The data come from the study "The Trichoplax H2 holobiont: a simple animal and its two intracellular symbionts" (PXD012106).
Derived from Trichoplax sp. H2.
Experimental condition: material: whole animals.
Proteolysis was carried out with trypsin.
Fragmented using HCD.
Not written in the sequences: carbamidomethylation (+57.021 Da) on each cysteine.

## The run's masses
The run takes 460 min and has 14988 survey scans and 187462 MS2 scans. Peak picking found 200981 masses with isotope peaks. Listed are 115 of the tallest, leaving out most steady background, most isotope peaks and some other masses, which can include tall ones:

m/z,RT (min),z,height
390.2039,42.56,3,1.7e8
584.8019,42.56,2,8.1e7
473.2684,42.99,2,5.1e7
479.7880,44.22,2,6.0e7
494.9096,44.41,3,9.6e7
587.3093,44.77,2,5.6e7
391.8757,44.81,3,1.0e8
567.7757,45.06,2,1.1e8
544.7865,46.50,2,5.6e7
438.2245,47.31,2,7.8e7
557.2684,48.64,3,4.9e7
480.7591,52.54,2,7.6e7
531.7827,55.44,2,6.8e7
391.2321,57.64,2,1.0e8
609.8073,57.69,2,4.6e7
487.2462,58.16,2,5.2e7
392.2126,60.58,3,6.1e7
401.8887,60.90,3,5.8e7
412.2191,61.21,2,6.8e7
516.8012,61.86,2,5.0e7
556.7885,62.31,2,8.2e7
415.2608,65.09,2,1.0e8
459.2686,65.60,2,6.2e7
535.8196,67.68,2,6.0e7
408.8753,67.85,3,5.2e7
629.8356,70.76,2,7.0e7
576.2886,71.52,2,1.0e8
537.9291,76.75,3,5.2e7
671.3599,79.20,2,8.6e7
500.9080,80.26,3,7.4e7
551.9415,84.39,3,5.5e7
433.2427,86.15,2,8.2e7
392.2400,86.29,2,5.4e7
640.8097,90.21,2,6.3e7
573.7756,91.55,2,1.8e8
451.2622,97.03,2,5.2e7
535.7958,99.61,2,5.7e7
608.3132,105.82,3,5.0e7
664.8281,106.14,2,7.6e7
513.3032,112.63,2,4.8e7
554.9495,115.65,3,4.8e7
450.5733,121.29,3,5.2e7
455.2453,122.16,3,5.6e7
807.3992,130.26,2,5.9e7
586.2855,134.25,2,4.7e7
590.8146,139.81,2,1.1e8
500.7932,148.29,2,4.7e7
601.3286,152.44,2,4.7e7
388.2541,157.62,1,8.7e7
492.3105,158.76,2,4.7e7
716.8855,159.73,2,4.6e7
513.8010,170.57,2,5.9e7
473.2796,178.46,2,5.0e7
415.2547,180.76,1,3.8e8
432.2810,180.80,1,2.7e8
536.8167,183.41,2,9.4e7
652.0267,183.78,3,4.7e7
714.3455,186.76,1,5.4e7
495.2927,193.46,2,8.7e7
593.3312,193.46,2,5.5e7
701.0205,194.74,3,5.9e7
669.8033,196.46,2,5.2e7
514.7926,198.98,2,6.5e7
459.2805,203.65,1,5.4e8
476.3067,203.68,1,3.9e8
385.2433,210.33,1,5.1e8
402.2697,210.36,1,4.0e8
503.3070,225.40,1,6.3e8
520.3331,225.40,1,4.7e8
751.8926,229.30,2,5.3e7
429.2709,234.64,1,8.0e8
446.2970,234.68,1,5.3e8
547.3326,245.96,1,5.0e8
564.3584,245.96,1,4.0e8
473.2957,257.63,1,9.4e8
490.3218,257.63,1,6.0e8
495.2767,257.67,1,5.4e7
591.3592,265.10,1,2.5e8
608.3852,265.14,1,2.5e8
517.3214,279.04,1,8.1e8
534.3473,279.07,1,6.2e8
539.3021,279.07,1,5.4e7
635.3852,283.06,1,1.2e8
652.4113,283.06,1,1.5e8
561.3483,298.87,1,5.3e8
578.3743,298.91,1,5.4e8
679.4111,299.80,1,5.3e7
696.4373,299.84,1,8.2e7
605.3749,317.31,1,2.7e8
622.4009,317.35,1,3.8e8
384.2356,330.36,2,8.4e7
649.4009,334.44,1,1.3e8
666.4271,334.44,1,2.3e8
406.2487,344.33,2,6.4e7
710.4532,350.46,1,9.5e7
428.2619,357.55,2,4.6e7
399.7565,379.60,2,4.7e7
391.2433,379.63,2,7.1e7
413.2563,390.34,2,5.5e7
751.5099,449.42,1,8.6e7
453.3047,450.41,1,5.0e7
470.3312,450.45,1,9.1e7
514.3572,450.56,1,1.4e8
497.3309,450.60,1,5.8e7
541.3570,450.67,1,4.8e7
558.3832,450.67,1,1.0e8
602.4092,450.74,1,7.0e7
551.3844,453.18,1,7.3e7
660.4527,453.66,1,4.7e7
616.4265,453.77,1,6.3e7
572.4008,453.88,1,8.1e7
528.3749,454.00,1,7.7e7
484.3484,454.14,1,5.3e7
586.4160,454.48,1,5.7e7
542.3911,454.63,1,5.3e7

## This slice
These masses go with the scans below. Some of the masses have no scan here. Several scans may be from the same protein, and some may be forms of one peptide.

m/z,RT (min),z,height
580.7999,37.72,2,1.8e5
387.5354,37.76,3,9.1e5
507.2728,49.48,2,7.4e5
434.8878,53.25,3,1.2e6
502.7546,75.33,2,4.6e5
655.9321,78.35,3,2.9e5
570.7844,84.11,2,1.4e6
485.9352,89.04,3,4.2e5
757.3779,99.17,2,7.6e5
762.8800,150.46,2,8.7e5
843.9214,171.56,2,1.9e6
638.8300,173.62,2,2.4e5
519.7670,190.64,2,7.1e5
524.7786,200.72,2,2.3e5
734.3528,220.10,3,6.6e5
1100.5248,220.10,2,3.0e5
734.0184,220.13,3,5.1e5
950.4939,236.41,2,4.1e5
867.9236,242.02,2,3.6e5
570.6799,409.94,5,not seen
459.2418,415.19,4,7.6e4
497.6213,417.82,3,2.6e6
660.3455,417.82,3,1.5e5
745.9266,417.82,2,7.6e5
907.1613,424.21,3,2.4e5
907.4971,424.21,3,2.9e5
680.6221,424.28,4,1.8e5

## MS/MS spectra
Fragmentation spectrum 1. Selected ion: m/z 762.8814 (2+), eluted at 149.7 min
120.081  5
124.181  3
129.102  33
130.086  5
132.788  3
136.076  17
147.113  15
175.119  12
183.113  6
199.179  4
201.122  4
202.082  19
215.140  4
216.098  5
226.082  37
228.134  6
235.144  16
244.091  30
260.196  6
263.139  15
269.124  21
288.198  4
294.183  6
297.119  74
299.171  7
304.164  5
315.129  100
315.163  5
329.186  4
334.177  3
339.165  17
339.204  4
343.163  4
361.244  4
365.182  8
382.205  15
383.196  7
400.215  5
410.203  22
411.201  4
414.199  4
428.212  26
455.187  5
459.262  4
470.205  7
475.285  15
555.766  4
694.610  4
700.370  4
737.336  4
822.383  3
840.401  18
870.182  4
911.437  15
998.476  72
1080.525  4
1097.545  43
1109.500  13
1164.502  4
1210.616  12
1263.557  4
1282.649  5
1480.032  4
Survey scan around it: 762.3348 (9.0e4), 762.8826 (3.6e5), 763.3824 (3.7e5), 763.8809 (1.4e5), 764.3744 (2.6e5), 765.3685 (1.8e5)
Peptide matches:
* ENALVSASYDNTIK, 99%
From: Probable cytosolic iron-sulfur protein assembly protein CIAO1 homolog (TRIADDRAFT_20668, B3RNR8, Trichoplax adhaerens)
Peak annotations:
  147.113 y(1)
  260.196 y(2)
  361.244 y(3)
  475.285 y(4)
  840.401 y(7)
  911.437 y(8)
  998.476 y(9)
  1097.545 y(10)
  1210.616 y(11)
  244.091 b(2)
  315.129 b(3)
  428.212 b(4)
  1164.502 b(11)
  129.102 y(1)-H2O
  130.086 y(1)-NH3
  1080.525 y(10)-NH3
  226.082 b(2)-H2O
  297.119 b(3)-H2O
  410.203 b(4)-H2O
  216.098 a(2)
  400.215 a(4)
  215.140 TI internal
  299.171 NAL internal
  136.076 imm Y

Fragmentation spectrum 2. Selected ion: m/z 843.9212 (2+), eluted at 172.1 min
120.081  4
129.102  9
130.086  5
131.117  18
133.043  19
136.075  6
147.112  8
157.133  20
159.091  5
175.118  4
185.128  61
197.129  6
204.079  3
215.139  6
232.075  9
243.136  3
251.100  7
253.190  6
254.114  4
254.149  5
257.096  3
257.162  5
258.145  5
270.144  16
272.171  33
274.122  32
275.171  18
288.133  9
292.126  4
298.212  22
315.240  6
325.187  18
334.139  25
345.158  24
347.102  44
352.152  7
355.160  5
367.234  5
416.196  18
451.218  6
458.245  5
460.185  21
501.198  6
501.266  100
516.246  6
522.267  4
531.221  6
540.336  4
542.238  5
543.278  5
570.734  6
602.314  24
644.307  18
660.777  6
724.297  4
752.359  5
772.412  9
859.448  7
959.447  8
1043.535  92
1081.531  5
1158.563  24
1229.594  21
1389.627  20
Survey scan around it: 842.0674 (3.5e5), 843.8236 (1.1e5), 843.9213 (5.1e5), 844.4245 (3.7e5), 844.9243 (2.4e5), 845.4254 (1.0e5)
Peptide matches:
* IALCADPSSGLTPEQK, 99%
From: Isobutyryl-CoA dehydrogenase, mitochondrial (TRIADDRAFT_33057, B3SC38, Trichoplax adhaerens)
Peak annotations:
  147.112 y(1)
  275.171 y(2)
  501.266 y(4)
  602.314 y(5)
  772.412 y(7)
  859.448 y(8)
  1043.535 y(10)
  522.267 y(10) 2+
  1158.563 y(11)
  1229.594 y(12)
  1389.627 y(13)
  185.128 b(2)
  298.212 b(3)
  458.245 b(4)
  644.307 b(6)
  129.102 y(1)-H2O
  130.086 y(1)-NH3
  257.162 y(2)-H2O
  258.145 y(2)-NH3
  157.133 a(2)
  197.129 LT-H2O internal
  204.079 CA-CO internal
  215.139 LT internal
  232.075 CA internal
  274.122 LC internal
  345.158 ALC internal
  347.102 CAD internal
  355.160 PEQ internal
  416.196 ALCA internal
  460.185 LCAD internal
  543.278 PSSGLT internal
  133.043 imm C(cam)

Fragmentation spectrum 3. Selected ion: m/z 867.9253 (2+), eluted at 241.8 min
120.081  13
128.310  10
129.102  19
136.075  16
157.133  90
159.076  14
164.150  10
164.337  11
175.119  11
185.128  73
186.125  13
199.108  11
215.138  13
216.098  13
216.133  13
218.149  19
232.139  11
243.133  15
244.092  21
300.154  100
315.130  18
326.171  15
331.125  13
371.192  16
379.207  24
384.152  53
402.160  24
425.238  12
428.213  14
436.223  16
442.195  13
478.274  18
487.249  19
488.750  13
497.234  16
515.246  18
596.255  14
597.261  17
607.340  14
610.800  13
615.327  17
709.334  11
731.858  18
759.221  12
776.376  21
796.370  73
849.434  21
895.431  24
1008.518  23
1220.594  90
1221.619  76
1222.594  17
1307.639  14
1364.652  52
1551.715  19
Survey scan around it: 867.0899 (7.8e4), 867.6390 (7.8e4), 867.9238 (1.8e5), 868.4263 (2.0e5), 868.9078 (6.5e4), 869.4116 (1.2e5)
Peptide matches:
* ALDAGSPDLVSLCSMAK, 99%
From: Isobutyryl-CoA dehydrogenase, mitochondrial (TRIADDRAFT_33057, B3SC38, Trichoplax adhaerens)
Peak annotations:
  218.149 y(2)
  436.223 y(4)
  596.255 y(5)
  709.334 y(6)
  796.370 y(7)
  895.431 y(8)
  1008.518 y(9)
  1220.594 y(11)
  610.800 y(11) 2+
  1307.639 y(12)
  1364.652 y(13)
  185.128 b(2)
  300.154 b(3)
  371.192 b(4)
  428.213 b(5)
  515.246 b(6)
  129.102 y(1)-H2O
  497.234 b(6)-H2O
  157.133 a(2)
  487.249 a(6)
  216.098 AGS internal
  244.092 DAG internal
  326.171 PDL internal
  331.125 DAGS internal
  425.238 PDLV internal

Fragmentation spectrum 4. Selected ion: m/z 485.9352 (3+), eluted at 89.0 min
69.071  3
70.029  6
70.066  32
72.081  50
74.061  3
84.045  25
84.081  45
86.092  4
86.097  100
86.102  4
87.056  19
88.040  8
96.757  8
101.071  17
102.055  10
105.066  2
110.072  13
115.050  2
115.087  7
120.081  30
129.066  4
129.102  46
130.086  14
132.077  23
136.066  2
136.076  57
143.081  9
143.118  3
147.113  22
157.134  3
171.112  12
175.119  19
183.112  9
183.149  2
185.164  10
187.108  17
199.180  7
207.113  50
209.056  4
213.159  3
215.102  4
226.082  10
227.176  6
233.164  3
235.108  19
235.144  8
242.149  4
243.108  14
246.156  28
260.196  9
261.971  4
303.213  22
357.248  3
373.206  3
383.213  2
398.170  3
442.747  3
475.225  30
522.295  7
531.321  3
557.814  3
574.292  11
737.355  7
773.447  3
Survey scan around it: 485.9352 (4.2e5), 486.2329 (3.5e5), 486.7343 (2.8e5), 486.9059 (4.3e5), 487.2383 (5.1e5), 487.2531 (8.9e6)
Peptide matches:
* NQVAAAQLEIDKR, 99%
From: Mediator of RNA polymerase II transcription subunit 21 (TRIADDRAFT_61323, B3SAN7, Trichoplax adhaerens)
Peak annotations:
  175.119 y(1)
  303.213 y(2)
  531.321 y(4)
  773.447 y(6)
  522.295 y(9) 2+
  557.814 y(10) 2+
  243.108 b(2)
  442.747 y(7)-NH3 2+
  226.082 b(2)-NH3
  87.056 a(1)
  242.149 VAA internal
  72.081 imm V
  84.045 imm E-H2O
  84.081 imm K-NH3
  86.097 imm L/I
  88.040 imm D
  101.071 imm Q
  102.055 imm E
Probable co-eluting peptide: SFYVGGDAR/2 at m/z 486.23, with b(2) 235.108, y(2) 246.156, b(3) 398.170, y(5) 475.225, y(6) 574.292, y(7) 737.355

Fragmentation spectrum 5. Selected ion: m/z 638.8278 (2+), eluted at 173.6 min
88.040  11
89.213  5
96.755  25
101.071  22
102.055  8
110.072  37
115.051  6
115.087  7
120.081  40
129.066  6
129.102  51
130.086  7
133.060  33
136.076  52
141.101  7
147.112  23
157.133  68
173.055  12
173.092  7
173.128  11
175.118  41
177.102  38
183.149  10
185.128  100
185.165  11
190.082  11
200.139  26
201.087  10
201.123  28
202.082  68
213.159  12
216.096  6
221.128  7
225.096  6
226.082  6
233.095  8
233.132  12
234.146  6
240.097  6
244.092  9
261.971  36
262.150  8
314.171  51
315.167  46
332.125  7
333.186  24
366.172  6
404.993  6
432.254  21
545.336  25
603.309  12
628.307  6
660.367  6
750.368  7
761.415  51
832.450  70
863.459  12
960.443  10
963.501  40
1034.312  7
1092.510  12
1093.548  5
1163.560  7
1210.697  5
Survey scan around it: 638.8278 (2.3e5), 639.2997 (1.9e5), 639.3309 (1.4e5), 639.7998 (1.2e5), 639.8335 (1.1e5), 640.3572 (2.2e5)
Peptide matches:
* LAEMATDLVASR, 90%
From: Isobutyryl-CoA dehydrogenase, mitochondrial (TRIADDRAFT_33057, B3SC38, Trichoplax adhaerens)
Peak annotations:
  175.118 y(1)
  262.150 y(2)
  333.186 y(3)
  432.254 y(4)
  545.336 y(5)
  660.367 y(6)
  761.415 y(7)
  832.450 y(8)
  963.501 y(9)
  1163.560 y(11)
  185.128 b(2)
  314.171 b(3)
  157.133 a(2)
  332.125 AEM internal
  88.040 imm D
  102.055 imm E

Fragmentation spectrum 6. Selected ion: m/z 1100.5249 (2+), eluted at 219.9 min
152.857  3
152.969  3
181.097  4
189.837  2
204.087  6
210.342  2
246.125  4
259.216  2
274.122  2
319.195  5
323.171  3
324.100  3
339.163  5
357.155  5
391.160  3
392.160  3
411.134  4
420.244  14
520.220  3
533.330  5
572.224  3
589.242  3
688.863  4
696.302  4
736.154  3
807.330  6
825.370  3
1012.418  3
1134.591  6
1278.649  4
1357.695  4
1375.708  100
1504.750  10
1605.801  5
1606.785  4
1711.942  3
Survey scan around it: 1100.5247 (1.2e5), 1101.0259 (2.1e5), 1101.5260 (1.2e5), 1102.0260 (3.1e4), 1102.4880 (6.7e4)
Peptide matches:
* ASYCLTEPGSGSDAASLITTAK, 90%
From: Isobutyryl-CoA dehydrogenase, mitochondrial (TRIADDRAFT_33057, B3SC38, Trichoplax adhaerens)
Peak annotations:
  319.195 y(3)
  420.244 y(4)
  533.330 y(5)
  1134.591 y(12)
  1278.649 y(14)
  1375.708 y(15)
  1504.750 y(16)
  1605.801 y(17)
  696.302 b(6)
  1357.695 y(15)-H2O
  807.330 b(7)-H2O
  246.125 CL-CO internal
  274.122 CL internal
  324.100 YC internal
  411.134 SYC internal

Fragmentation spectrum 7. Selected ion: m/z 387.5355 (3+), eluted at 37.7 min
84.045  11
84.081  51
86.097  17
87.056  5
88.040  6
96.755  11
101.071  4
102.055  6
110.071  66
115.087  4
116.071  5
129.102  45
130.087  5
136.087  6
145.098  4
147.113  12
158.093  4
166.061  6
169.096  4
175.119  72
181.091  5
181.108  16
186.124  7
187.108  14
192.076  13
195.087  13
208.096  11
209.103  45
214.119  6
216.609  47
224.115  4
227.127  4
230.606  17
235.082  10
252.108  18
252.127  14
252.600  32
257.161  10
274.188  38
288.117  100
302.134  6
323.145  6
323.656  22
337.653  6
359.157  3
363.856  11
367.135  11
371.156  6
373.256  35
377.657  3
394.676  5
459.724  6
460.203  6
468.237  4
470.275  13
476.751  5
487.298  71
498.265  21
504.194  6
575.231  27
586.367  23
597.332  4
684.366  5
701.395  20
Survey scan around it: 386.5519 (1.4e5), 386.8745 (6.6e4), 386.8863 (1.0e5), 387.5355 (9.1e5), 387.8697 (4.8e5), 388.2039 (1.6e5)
Peptide matches:
* AHNHDVNVVR, 99%
From: Probable cytosolic iron-sulfur protein assembly protein CIAO1 homolog (TRIADDRAFT_20668, B3RNR8, Trichoplax adhaerens)
Peak annotations:
  175.119 y(1)
  274.188 y(2)
  373.256 y(3)
  487.298 y(4)
  586.367 y(5)
  701.395 y(6)
  476.751 y(8) 2+
  363.856 y(9) 3+
  209.103 b(2)
  323.145 b(3)
  460.203 b(4)
  230.606 b(4) 2+
  575.231 b(5)
  288.117 b(5) 2+
  337.653 b(6) 2+
  394.676 b(7) 2+
  158.093 y(1)-NH3
  257.161 y(2)-NH3
  470.275 y(4)-NH3
  684.366 y(6)-NH3
  468.237 y(8)-NH3 2+
  181.108 a(2)
  186.124 VN-CO internal
  214.119 VN internal
  224.115 HN-CO internal
  252.108 HN internal
  367.135 NHD internal
  504.194 HNHD internal
  87.056 imm N
  88.040 imm D
  110.071 imm H

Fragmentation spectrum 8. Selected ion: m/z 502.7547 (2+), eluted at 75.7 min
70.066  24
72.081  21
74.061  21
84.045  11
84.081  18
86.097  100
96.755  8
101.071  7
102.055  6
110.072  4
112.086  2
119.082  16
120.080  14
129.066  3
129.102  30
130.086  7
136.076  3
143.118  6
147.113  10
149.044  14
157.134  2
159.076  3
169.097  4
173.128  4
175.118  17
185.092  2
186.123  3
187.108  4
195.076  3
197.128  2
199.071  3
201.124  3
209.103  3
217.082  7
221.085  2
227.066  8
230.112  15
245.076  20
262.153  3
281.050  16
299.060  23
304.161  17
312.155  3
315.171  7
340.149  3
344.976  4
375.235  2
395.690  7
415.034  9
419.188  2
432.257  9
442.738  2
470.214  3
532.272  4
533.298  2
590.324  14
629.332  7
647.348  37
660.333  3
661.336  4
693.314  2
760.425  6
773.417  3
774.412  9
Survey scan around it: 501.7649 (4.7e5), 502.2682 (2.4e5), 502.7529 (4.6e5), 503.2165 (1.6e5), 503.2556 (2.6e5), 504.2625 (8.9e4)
Peptide matches:
* EDIGGTGLSR, 99%
From: Isobutyryl-CoA dehydrogenase, mitochondrial (TRIADDRAFT_33057, B3SC38, Trichoplax adhaerens)
Peak annotations:
  175.118 y(1)
  262.153 y(2)
  375.235 y(3)
  432.257 y(4)
  533.298 y(5)
  590.324 y(6)
  647.348 y(7)
  760.425 y(8)
  245.076 b(2)
  629.332 y(7)-H2O
  315.171 y(7)-H2O 2+
  227.066 b(2)-H2O
  340.149 b(3)-H2O
  102.055 a(1)
  217.082 a(2)
  74.061 imm T
  84.045 imm E-H2O
  86.097 imm L/I
  112.086 imm R-NH3
Probable co-eluting peptide: TQLQLDER/2 at m/z 501.77, with b(2) 230.112, y(2) 304.161, y(3) 419.188, y(4) 532.272, y(5) 660.333, y(6) 773.417

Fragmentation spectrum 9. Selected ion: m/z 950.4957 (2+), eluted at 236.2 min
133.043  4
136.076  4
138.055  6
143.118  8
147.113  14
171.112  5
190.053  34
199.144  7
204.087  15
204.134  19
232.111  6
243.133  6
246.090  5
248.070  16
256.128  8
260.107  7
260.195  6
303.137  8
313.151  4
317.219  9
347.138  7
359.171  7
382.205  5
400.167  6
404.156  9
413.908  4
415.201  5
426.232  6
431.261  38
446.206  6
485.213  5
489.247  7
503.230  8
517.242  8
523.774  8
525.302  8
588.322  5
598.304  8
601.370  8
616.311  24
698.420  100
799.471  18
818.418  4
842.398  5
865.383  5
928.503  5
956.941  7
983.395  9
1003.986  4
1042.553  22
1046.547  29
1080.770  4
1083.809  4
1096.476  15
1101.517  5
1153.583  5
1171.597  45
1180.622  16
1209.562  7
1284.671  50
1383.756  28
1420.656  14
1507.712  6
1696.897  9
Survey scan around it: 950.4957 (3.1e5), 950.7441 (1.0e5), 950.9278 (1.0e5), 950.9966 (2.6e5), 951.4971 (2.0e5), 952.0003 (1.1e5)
Peptide matches:
* GISCVVIENETPGINLGK, 99%
From: Isobutyryl-CoA dehydrogenase, mitochondrial (TRIADDRAFT_33057, B3SC38, Trichoplax adhaerens)
Peak annotations:
  147.113 y(1)
  204.134 y(2)
  317.219 y(3)
  431.261 y(4)
  601.370 y(6)
  698.420 y(7)
  799.471 y(8)
  928.503 y(9)
  1042.553 y(10)
  1171.597 y(11)
  1284.671 y(12)
  1383.756 y(13)
  171.112 b(2)
  517.242 b(5)
  616.311 b(6)
  1101.517 b(10)
  1153.583 y(11)-H2O
  400.167 b(4)-H2O
  598.304 b(6)-H2O
  143.118 a(2)
  489.247 a(5)
  199.144 VV internal
  232.111 CV-CO internal
  243.133 IE internal
  248.070 SC internal
  256.128 TPG internal
  260.107 CV internal
  347.138 SCV internal
  382.205 PGIN internal
  446.206 SCVV internal
  133.043 imm C(cam)

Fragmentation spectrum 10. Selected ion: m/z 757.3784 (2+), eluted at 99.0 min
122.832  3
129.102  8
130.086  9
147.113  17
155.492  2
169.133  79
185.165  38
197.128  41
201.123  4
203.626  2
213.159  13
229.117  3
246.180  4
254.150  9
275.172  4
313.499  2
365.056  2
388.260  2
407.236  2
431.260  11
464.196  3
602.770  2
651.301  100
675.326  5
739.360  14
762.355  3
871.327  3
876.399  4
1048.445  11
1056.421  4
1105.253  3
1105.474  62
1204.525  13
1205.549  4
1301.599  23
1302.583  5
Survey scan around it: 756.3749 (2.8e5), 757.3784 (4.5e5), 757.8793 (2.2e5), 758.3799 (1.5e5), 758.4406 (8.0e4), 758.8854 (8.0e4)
Peptide matches:
* VIPVGGDNSEDNAVK, 99%
From: FHA domain-containing protein (TRIADDRAFT_58109, B3S2Q4, Trichoplax adhaerens)
Peak annotations:
  147.113 y(1)
  246.180 y(2)
  431.260 y(4)
  675.326 y(6)
  762.355 y(7)
  876.399 y(8)
  1048.445 y(10)
  1105.474 y(11)
  1204.525 y(12)
  602.770 y(12) 2+
  1301.599 y(13)
  651.301 y(13) 2+
  213.159 b(2)
  129.102 y(1)-H2O
  130.086 y(1)-NH3
  185.165 a(2)
  169.133 PV-CO internal
  197.128 PV internal
  254.150 PVG internal

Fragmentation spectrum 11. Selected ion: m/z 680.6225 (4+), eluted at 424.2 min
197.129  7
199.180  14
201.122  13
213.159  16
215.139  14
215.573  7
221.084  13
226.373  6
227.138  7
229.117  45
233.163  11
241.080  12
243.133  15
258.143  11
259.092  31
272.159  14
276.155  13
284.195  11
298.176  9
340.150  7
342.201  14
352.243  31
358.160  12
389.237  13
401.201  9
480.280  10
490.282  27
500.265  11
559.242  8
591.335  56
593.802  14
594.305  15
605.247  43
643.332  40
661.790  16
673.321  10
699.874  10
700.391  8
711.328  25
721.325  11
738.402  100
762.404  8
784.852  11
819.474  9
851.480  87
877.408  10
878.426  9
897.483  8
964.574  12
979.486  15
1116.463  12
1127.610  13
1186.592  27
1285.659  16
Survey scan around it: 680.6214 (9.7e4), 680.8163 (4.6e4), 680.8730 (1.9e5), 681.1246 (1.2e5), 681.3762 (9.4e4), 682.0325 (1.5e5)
Peptide matches:
* SALEVLKSDENVIVEEILFTTLEK, 99%
From: Protein MON2 homolog (TRIADDRAFT_19890, B3RIM7, Trichoplax adhaerens)
Peak annotations:
  276.155 y(2)
  389.237 y(3)
  490.282 y(4)
  591.335 y(5)
  738.402 y(6)
  851.480 y(7)
  964.574 y(8)
  272.159 b(3)
  401.201 b(4)
  500.265 b(5)
  1186.592 b(11)
  593.802 b(11) 2+
  1285.659 b(12)
  643.332 b(12) 2+
  699.874 b(13) 2+
  258.143 y(2)-H2O
  197.129 TL-H2O internal
  201.122 EV-CO internal
  213.159 VL internal
  215.139 TL internal
  229.117 EV internal
  241.080 EE-H2O internal
  243.133 LE internal
  259.092 EE internal
  340.150 VEE-H2O internal
  342.201 LEV internal
  358.160 VEE internal
  594.305 b(11) 2+ M+1

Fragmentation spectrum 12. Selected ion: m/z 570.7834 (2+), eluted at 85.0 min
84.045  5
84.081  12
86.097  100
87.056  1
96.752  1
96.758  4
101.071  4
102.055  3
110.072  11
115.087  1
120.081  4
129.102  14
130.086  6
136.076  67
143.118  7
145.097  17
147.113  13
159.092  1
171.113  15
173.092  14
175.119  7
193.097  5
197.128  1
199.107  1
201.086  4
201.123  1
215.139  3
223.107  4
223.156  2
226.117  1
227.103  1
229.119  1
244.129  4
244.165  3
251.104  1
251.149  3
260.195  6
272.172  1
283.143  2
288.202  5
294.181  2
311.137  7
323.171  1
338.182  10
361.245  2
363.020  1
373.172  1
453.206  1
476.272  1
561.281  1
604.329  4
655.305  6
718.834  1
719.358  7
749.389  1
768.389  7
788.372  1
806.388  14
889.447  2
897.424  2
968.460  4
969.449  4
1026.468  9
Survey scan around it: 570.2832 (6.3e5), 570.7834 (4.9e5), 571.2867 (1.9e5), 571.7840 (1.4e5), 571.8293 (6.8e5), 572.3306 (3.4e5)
Peptide matches:
* IGYSDQDTIK via the M+1 peak, 90%
From: MHD domain-containing protein (TRIADDRAFT_64000, B3RZ74, Trichoplax adhaerens)
Peak annotations:
  147.113 y(1)
  260.195 y(2)
  361.245 y(3)
  476.272 y(4)
  604.329 y(5)
  719.358 y(6)
  806.388 y(7)
  969.449 y(8)
  1026.468 y(9)
  171.113 b(2)
  129.102 y(1)-H2O
  130.086 y(1)-NH3
  788.372 y(7)-H2O
  143.118 a(2)
  561.281 parent-H2O 2+
  197.128 TI-H2O internal
  215.139 TI internal
  223.107 YS-CO internal
  251.104 YS internal
  84.045 imm Q-NH3
  84.081 imm K-NH3
  86.097 imm L/I
  101.071 imm Q
  136.076 imm Y
Probable co-eluting peptide: TAAELTTDYR/2 at m/z 570.78, with b(2) 173.092, y(1) 175.119, b(3) 244.129, y(2) 338.182, b(4) 373.172, y(3) 453.206, y(5) 655.305, y(6) 768.389, y(7) 897.424, y(8) 968.460

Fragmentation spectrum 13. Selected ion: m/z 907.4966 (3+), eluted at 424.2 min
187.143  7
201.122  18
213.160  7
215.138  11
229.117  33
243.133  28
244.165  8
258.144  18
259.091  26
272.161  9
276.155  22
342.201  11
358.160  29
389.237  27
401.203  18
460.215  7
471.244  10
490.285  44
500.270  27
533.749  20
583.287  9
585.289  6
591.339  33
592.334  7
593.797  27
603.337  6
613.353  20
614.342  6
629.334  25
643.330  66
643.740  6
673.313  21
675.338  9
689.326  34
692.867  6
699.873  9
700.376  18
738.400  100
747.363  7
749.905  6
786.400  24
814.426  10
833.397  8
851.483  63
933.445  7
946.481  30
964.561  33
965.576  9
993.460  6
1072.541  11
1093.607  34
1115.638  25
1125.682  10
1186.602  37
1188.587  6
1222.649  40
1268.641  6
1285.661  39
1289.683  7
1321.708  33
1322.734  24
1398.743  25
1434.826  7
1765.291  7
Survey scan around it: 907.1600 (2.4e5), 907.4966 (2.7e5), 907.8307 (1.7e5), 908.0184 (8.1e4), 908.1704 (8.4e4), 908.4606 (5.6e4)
Peptide matches:
* SALEVLKSDENVIVEEILFTTLEK via the M+1 peak, 98%
From: Protein MON2 homolog (TRIADDRAFT_19890, B3RIM7, Trichoplax adhaerens)
Peak annotations:
  276.155 y(2)
  389.237 y(3)
  490.285 y(4)
  591.339 y(5)
  738.400 y(6)
  851.483 y(7)
  964.561 y(8)
  1093.607 y(9)
  1222.649 y(10)
  1321.708 y(11)
  1434.826 y(12)
  946.481 y(16) 2+
  272.161 b(3)
  401.203 b(4)
  500.270 b(5)
  613.353 b(6)
  1072.541 b(10)
  1186.602 b(11)
  593.797 b(11) 2+
  1285.661 b(12)
  643.330 b(12) 2+
  1398.743 b(13)
  699.873 b(13) 2+
  258.144 y(2)-H2O
  585.289 b(11)-NH3 2+
  1268.641 b(12)-NH3
  244.165 a(3)
  187.143 TL-CO internal
  201.122 EV-CO internal
  213.160 VL internal
  215.138 TL internal
  229.117 EV internal
  243.133 LE internal
  259.091 EE internal
  342.201 LEV internal
  358.160 VEE internal
  471.244 IVEE internal
  700.376 b(13) 2+ M+1

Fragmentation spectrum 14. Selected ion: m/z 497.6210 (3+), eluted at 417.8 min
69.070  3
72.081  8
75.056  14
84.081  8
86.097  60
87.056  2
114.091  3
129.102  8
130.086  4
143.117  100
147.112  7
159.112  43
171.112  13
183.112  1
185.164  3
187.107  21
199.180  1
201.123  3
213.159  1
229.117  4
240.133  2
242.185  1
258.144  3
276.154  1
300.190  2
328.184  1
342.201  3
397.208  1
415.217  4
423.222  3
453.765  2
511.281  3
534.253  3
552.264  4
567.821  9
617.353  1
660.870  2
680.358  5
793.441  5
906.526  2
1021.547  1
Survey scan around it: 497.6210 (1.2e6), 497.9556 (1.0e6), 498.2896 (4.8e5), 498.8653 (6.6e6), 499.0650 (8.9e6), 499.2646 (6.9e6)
Peptide matches:
* GISVLDIIKEFEK, 99%
From: UDP-glucose 4-epimerase (TRIADDRAFT_57929, B3S253, Trichoplax adhaerens)
Peak annotations:
  147.112 y(1)
  276.154 y(2)
  423.222 y(3)
  552.264 y(4)
  680.358 y(5)
  793.441 y(6)
  906.526 y(7)
  453.765 y(7) 2+
  1021.547 y(8)
  511.281 y(8) 2+
  567.821 y(9) 2+
  617.353 y(10) 2+
  660.870 y(11) 2+
  171.112 b(2)
  258.144 b(3)
  129.102 y(1)-H2O
  130.086 y(1)-NH3
  534.253 y(4)-H2O
  240.133 b(3)-H2O
  143.117 a(2)
  159.112 SV-CO internal
  183.112 IS-H2O internal
  185.164 VL-CO internal
  187.107 SV internal
  201.123 IS internal
  213.159 VL internal
  229.117 LD internal
  242.185 IK internal
  300.190 ISV internal
  328.184 VLD internal
  342.201 LDI internal
  415.217 SVLD internal
  72.081 imm V
  84.081 imm K-NH3
  86.097 imm L/I

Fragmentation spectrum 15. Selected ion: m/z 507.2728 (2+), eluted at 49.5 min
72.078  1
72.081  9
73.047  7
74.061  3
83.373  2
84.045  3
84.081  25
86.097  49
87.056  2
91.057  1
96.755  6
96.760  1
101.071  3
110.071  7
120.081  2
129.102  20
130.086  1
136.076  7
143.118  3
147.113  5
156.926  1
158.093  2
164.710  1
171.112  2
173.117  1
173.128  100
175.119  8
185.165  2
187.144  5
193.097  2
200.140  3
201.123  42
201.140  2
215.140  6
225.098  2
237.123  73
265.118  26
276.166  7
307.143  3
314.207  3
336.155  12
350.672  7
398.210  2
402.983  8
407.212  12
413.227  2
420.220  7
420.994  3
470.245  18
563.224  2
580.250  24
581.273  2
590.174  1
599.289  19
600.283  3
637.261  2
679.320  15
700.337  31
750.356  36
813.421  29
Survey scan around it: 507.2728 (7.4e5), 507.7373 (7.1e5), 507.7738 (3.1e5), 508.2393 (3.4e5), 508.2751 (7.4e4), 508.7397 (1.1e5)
Peptide matches:
* SILTEGHTR, 99%
From: Probable cytosolic iron-sulfur protein assembly protein CIAO1 homolog (TRIADDRAFT_20668, B3RNR8, Trichoplax adhaerens)
Peak annotations:
  175.119 y(1)
  276.166 y(2)
  413.227 y(3)
  470.245 y(4)
  599.289 y(5)
  700.337 y(6)
  350.672 y(6) 2+
  813.421 y(7)
  407.212 y(7) 2+
  201.123 b(2)
  314.207 b(3)
  420.220 b(8) 2+
  158.093 y(1)-NH3
  581.273 y(5)-H2O
  398.210 y(7)-H2O 2+
  173.128 a(2)
  187.144 LT-CO internal
  215.140 LT internal
  74.061 imm T
  84.045 imm E-H2O
  86.097 imm L/I
  110.071 imm H

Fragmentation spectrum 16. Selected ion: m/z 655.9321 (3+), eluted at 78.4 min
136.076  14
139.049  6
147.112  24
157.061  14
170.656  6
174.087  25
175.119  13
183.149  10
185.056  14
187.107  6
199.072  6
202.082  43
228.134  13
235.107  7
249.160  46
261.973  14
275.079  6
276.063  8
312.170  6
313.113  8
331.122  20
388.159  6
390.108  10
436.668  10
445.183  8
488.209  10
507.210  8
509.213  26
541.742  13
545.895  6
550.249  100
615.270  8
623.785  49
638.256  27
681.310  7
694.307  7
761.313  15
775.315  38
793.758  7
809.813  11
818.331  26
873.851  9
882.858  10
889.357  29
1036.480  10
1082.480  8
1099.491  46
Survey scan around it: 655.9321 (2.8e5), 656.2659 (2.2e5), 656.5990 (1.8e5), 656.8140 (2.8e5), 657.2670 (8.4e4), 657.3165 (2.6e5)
Peptide matches:
* NSENCDFPLNHESCSR, 99%
From: FHA domain-containing protein (TRIADDRAFT_58109, B3S2Q4, Trichoplax adhaerens)
Peak annotations:
  175.119 y(1)
  509.213 y(4)
  638.256 y(5)
  775.315 y(6)
  388.159 y(6) 2+
  889.357 y(7)
  445.183 y(7) 2+
  1099.491 y(9)
  550.249 y(9) 2+
  623.785 y(10) 2+
  761.313 y(12) 2+
  818.331 y(13) 2+
  545.895 y(13) 3+
  882.858 y(14) 2+
  202.082 b(2)
  331.122 b(3)
  436.668 y(7)-NH3 2+
  541.742 y(9)-NH3 2+
  615.270 y(10)-NH3 2+
  873.851 y(14)-H2O 2+
  185.056 b(2)-NH3
  313.113 b(3)-H2O
  174.087 a(2)
  228.134 LN internal
  275.079 NC internal
  276.063 CD internal
  390.108 NCD internal

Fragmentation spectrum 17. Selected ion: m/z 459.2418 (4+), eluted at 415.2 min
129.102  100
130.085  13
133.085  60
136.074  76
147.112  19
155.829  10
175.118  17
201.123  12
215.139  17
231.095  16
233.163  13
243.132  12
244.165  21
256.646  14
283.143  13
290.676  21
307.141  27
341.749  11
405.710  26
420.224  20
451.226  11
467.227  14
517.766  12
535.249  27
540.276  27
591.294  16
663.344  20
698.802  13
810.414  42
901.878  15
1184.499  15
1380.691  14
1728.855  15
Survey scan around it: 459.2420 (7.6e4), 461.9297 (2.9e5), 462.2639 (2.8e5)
Peptide matches:
* TKYFIEEIFKDLCK, 99%
From: UDP-glucose 4-epimerase (TRIADDRAFT_57929, B3S253, Trichoplax adhaerens)
Peak annotations:
  147.112 y(1)
  307.141 y(2)
  420.224 y(3)
  535.249 y(4)
  663.344 y(5)
  810.414 y(6)
  405.710 y(6) 2+
  591.294 y(9) 2+
  540.276 b(4)
  129.102 y(1)-H2O
  130.085 y(1)-NH3
  517.766 y(8)-H2O 2+
  215.139 IE-CO internal
  243.132 IE internal
  136.074 imm Y

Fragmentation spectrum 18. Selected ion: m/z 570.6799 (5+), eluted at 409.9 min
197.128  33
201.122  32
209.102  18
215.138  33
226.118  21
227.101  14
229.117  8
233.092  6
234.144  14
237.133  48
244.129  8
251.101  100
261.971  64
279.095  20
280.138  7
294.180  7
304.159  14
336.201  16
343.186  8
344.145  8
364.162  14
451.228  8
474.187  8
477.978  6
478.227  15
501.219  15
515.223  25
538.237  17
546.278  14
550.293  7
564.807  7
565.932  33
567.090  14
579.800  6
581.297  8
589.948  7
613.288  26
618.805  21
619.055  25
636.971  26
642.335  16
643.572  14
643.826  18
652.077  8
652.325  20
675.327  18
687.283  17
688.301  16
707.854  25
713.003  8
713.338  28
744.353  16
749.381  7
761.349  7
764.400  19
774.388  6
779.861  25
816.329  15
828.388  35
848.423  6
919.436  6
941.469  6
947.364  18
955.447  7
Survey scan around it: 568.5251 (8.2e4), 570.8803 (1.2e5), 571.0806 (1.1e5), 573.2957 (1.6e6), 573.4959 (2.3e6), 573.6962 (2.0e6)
Peptide matches:
* DYVHVVDLAAAHALAIDKMEGEHGCK, 99%
From: UDP-glucose 4-epimerase (TRIADDRAFT_57929, B3S253, Trichoplax adhaerens)
Peak annotations:
  364.162 y(3)
  501.219 y(4)
  687.283 y(6)
  344.145 y(6) 2+
  816.329 y(7)
  947.364 y(8)
  474.187 y(8) 2+
  538.237 y(9) 2+
  744.353 y(13) 2+
  779.861 y(14) 2+
  565.932 y(15) 3+
  919.436 y(17) 2+
  613.288 y(17) 3+
  636.971 y(18) 3+
  713.003 y(20) 3+
  279.095 b(2)
  515.223 b(4)
  828.388 b(7)
  941.469 b(8)
  848.423 b(24) 3+
  251.101 a(2)
  280.138 AAH internal
  336.201 VHV internal
  451.228 HVVD internal

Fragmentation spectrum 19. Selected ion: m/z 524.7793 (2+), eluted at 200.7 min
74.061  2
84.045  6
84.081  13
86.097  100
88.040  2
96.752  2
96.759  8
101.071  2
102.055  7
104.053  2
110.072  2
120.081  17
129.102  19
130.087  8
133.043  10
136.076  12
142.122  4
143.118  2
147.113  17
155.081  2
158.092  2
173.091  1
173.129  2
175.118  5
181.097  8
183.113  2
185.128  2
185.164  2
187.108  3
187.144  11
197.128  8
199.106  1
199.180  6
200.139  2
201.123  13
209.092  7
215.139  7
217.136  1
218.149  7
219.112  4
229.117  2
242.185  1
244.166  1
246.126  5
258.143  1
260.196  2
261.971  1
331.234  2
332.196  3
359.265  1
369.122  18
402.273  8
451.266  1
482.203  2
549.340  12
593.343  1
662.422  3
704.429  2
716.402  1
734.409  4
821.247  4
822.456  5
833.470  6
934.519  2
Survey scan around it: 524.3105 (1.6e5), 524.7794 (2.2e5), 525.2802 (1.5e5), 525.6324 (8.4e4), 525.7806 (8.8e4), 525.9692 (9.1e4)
Peptide matches:
* EPCLFALAK, 99%
From: Protein MON2 homolog (TRIADDRAFT_19890, B3RIM7, Trichoplax adhaerens)
Peak annotations:
  147.113 y(1)
  218.149 y(2)
  331.234 y(3)
  402.273 y(4)
  549.340 y(5)
  662.422 y(6)
  822.456 y(7)
  129.102 y(1)-H2O
  130.087 y(1)-NH3
  200.139 y(2)-H2O
  201.123 y(2)-NH3
  209.092 b(2)-H2O
  369.122 b(3)-H2O
  482.203 b(4)-H2O
  102.055 a(1)
  199.106 a(2)
  185.128 AL internal
  219.112 FA internal
  332.196 LFA internal
  84.045 imm E-H2O
  84.081 imm K-NH3
  86.097 imm L/I
  120.081 imm F
  133.043 imm C(cam)

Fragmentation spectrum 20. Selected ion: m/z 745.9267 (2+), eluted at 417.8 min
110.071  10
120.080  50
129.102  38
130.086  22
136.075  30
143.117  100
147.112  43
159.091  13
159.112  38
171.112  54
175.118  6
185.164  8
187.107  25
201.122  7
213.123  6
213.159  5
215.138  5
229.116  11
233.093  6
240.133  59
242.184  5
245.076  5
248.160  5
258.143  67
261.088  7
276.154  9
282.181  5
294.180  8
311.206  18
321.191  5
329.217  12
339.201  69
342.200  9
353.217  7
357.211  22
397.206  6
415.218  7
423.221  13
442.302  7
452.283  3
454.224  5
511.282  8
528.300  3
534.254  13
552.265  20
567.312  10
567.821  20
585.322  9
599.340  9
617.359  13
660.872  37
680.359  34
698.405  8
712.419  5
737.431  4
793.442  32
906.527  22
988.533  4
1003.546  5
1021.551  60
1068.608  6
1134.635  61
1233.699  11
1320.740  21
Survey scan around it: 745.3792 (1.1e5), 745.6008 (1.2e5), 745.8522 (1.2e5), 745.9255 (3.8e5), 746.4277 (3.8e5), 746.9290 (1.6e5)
The same neutral mass as scan 14, in a different charge state and at about the same time. The peaks in common include that scan's y(5), y(6), y(7), y(8), y(8) 2+, y(9) 2+, y(10) 2+ and y(11) 2+.
Peptide matches:
* GISVLDIIKEFEK, 99%
From: UDP-glucose 4-epimerase (TRIADDRAFT_57929, B3S253, Trichoplax adhaerens)
Peak annotations:
  147.112 y(1)
  276.154 y(2)
  423.221 y(3)
  552.265 y(4)
  680.359 y(5)
  793.442 y(6)
  906.527 y(7)
  1021.551 y(8)
  511.282 y(8) 2+
  1134.635 y(9)
  567.821 y(9) 2+
  1233.699 y(10)
  617.359 y(10) 2+
  1320.740 y(11)
  660.872 y(11) 2+
  171.112 b(2)
  258.143 b(3)
  357.211 b(4)
  585.322 b(6)
  698.405 b(7)
  129.102 y(1)-H2O
  130.086 y(1)-NH3
  534.254 y(4)-H2O
  1003.546 y(8)-H2O
  240.133 b(3)-H2O
  339.201 b(4)-H2O
  452.283 b(5)-H2O
  567.312 b(6)-H2O
  599.340 b(11)-H2O 2+
  143.117 a(2)
  329.217 a(4)
  159.112 SV-CO internal
  185.164 VL-CO internal
  187.107 SV internal
  201.122 IS internal
  213.159 VL internal
  229.116 LD internal
  242.184 IK internal
  342.200 LDI internal
  415.218 SVLD internal
  120.080 imm F

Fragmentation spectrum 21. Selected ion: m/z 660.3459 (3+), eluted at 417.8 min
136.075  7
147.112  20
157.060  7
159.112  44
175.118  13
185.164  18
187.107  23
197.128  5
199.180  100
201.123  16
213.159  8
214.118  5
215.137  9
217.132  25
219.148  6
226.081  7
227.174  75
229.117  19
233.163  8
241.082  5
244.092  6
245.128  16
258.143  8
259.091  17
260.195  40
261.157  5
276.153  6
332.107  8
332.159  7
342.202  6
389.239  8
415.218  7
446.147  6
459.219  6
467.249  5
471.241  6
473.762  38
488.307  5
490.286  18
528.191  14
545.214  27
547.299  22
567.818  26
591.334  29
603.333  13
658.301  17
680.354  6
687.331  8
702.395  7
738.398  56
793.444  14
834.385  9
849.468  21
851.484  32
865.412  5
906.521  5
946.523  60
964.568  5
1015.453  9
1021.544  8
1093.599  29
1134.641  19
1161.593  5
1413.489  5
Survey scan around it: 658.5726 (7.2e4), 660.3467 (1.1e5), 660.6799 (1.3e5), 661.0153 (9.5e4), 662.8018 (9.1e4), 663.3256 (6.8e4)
Compared with scan 11, this peptide measures about 740.45 Da lighter. Shared peaks include scan 11's y(2), y(3), y(4), y(5), y(6), y(7) and y(8). Shifted by that mass: scan 11's b(11) to 446.147 (b(4) here), b(12) to 545.214 (b(5) here).
Peptide matches:
* SDENVIVEEILFTTLEK, 99%
From: Protein MON2 homolog (TRIADDRAFT_19890, B3RIM7, Trichoplax adhaerens)
Peak annotations:
  147.112 y(1)
  276.153 y(2)
  389.239 y(3)
  490.286 y(4)
  591.334 y(5)
  738.398 y(6)
  851.484 y(7)
  964.568 y(8)
  1093.599 y(9)
  332.107 b(3)
  446.147 b(4)
  545.214 b(5)
  658.301 b(6)
  1015.453 b(9)
  258.143 y(2)-H2O
  528.191 b(5)-NH3
  342.202 IVE internal
  471.241 IVEE internal

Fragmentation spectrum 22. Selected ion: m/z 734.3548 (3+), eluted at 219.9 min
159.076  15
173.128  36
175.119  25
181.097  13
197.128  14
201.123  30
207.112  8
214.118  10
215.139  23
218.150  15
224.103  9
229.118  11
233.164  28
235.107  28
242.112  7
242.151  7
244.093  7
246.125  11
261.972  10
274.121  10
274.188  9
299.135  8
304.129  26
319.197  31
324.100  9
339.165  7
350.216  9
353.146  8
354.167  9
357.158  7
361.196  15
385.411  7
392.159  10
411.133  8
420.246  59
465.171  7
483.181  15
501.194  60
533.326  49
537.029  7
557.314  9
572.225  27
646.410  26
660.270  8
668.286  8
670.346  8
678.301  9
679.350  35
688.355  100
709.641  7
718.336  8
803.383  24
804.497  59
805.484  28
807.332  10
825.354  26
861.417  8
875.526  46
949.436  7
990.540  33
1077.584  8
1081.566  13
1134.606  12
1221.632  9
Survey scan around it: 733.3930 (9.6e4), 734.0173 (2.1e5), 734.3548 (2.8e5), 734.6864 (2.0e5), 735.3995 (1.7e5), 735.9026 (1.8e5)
Peptide matches:
* ASYCLTEPGSGSDAASLITTAK via the M+1 peak, 99%
From: Isobutyryl-CoA dehydrogenase, mitochondrial (TRIADDRAFT_33057, B3SC38, Trichoplax adhaerens)
Peak annotations:
  218.150 y(2)
  319.197 y(3)
  420.246 y(4)
  533.326 y(5)
  646.410 y(6)
  804.497 y(8)
  875.526 y(9)
  990.540 y(10)
  1077.584 y(11)
  1134.606 y(12)
  1221.632 y(13)
  688.355 y(15) 2+
  159.076 b(2)
  825.354 b(7)
  201.123 y(2)-NH3
  679.350 y(15)-H2O 2+
  304.129 b(3)-H2O
  678.301 b(6)-H2O
  807.332 b(7)-H2O
  197.128 LT-H2O internal
  215.139 LT internal
  224.103 PGS-H2O internal
  242.112 PGS internal
  246.125 CL-CO internal
  274.121 CL internal
  299.135 PGSG internal
  324.100 YC internal
  411.133 SYC internal
  501.194 PGSGSD internal

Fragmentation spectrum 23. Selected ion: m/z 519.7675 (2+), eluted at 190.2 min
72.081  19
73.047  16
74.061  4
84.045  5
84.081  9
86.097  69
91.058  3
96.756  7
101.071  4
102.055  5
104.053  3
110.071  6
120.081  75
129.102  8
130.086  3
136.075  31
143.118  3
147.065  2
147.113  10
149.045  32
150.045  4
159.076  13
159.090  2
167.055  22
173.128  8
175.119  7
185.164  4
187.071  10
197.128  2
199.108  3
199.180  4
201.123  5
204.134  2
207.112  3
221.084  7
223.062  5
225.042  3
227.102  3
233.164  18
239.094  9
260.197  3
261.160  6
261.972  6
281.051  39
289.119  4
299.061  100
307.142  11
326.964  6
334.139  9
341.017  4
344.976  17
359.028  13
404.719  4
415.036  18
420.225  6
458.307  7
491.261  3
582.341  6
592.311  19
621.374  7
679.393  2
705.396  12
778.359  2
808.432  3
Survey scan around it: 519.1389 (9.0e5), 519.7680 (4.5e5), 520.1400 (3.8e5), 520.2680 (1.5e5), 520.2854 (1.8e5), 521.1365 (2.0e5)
Peptide matches:
* DAFITALCK, 99%
From: Protein MON2 homolog (TRIADDRAFT_19890, B3RIM7, Trichoplax adhaerens)
Peak annotations:
  147.113 y(1)
  307.142 y(2)
  420.225 y(3)
  491.261 y(4)
  592.311 y(5)
  705.396 y(6)
  187.071 b(2)
  334.139 b(3)
  129.102 y(1)-H2O
  130.086 y(1)-NH3
  159.076 a(2)
  74.061 imm T
  84.081 imm K-NH3
  86.097 imm L/I
  120.081 imm F

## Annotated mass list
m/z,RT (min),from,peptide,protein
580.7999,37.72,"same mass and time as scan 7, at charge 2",AHNHDVNVVR,TRIADDRAFT_20668
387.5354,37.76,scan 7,AHNHDVNVVR,TRIADDRAFT_20668
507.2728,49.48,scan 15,SILTEGHTR,TRIADDRAFT_20668
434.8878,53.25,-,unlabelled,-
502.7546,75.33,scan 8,EDIGGTGLSR,"Isobutyryl-CoA dehydrogenase, mitochondrial (B3SC38)"
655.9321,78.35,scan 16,NSENCDFPLNHESCSR,FHA domain-containing protein (B3S2Q4)
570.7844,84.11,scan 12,IGYSDQDTIK via the M+1 peak,MHD domain-containing protein (B3RZ74)
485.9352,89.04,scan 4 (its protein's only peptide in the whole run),NQVAAAQLEIDKR,Mediator of RNA polymerase II transcription subunit 21 (B3SAN7) (rests on one peptide)
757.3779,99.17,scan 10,VIPVGGDNSEDNAVK,FHA domain-containing protein (B3S2Q4)
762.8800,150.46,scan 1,ENALVSASYDNTIK,TRIADDRAFT_20668
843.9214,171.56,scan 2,IALCADPSSGLTPEQK,"Isobutyryl-CoA dehydrogenase, mitochondrial (B3SC38)"
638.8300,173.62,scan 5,LAEMATDLVASR,"Isobutyryl-CoA dehydrogenase, mitochondrial (B3SC38)"
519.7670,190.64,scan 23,DAFITALCK,Protein MON2 homolog (B3RIM7)
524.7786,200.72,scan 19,EPCLFALAK,Protein MON2 homolog (B3RIM7)
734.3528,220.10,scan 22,ASYCLTEPGSGSDAASLITTAK via the M+1 peak,"Isobutyryl-CoA dehydrogenase, mitochondrial (B3SC38)"
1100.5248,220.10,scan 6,ASYCLTEPGSGSDAASLITTAK,"Isobutyryl-CoA dehydrogenase, mitochondrial (B3SC38)"
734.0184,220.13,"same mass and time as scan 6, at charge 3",ASYCLTEPGSGSDAASLITTAK,"Isobutyryl-CoA dehydrogenase, mitochondrial (B3SC38)"
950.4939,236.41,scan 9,GISCVVIENETPGINLGK,"Isobutyryl-CoA dehydrogenase, mitochondrial (B3SC38)"
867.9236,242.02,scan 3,ALDAGSPDLVSLCSMAK,"Isobutyryl-CoA dehydrogenase, mitochondrial (B3SC38)"
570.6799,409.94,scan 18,DYVHVVDLAAAHALAIDKMEGEHGCK,UDP-glucose 4-epimerase (B3S253)
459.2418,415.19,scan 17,TKYFIEEIFKDLCK,UDP-glucose 4-epimerase (B3S253)
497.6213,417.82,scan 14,GISVLDIIKEFEK,UDP-glucose 4-epimerase (B3S253)
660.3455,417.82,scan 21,SDENVIVEEILFTTLEK,Protein MON2 homolog (B3RIM7)
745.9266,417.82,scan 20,GISVLDIIKEFEK,UDP-glucose 4-epimerase (B3S253)
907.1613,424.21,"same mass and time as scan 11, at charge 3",SALEVLKSDENVIVEEILFTTLEK,Protein MON2 homolog (B3RIM7)
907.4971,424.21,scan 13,SALEVLKSDENVIVEEILFTTLEK via the M+1 peak,Protein MON2 homolog (B3RIM7)
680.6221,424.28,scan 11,SALEVLKSDENVIVEEILFTTLEK,Protein MON2 homolog (B3RIM7)

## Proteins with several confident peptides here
- Scans 1, 7 and 15: 3 peptides of Probable cytosolic iron-sulfur protein assembly protein CIAO1 homolog (TRIADDRAFT_20668, B3RNR8, Trichoplax adhaerens). These scans cover residues 38-46, 147-160 and 277-286 of its 313 residues.
- Scans 2, 3, 5, 6, 8, 9 and 22: 6 peptides of Isobutyryl-CoA dehydrogenase, mitochondrial (TRIADDRAFT_33057, B3SC38, Trichoplax adhaerens). These scans cover residues 30-45, 92-101, 155-176, 211-228, 316-327 and 336-352 of its 416 residues.
- Scans 10 and 16: 2 peptides of FHA domain-containing protein (TRIADDRAFT_58109, B3S2Q4, Trichoplax adhaerens). These scans cover residues 44-59 and 124-138 of its 339 residues.
- Scans 11, 13, 19, 21 and 23: 4 peptides of Protein MON2 homolog (TRIADDRAFT_19890, B3RIM7, Trichoplax adhaerens). These scans cover residues 531-539, 715-723 and 771-794 of its 1603 residues.
- Scans 14, 17, 18 and 20: 3 peptides of UDP-glucose 4-epimerase (TRIADDRAFT_57929, B3S253, Trichoplax adhaerens). These scans cover residues 156-169, 236-261 and 270-282 of its 343 residues.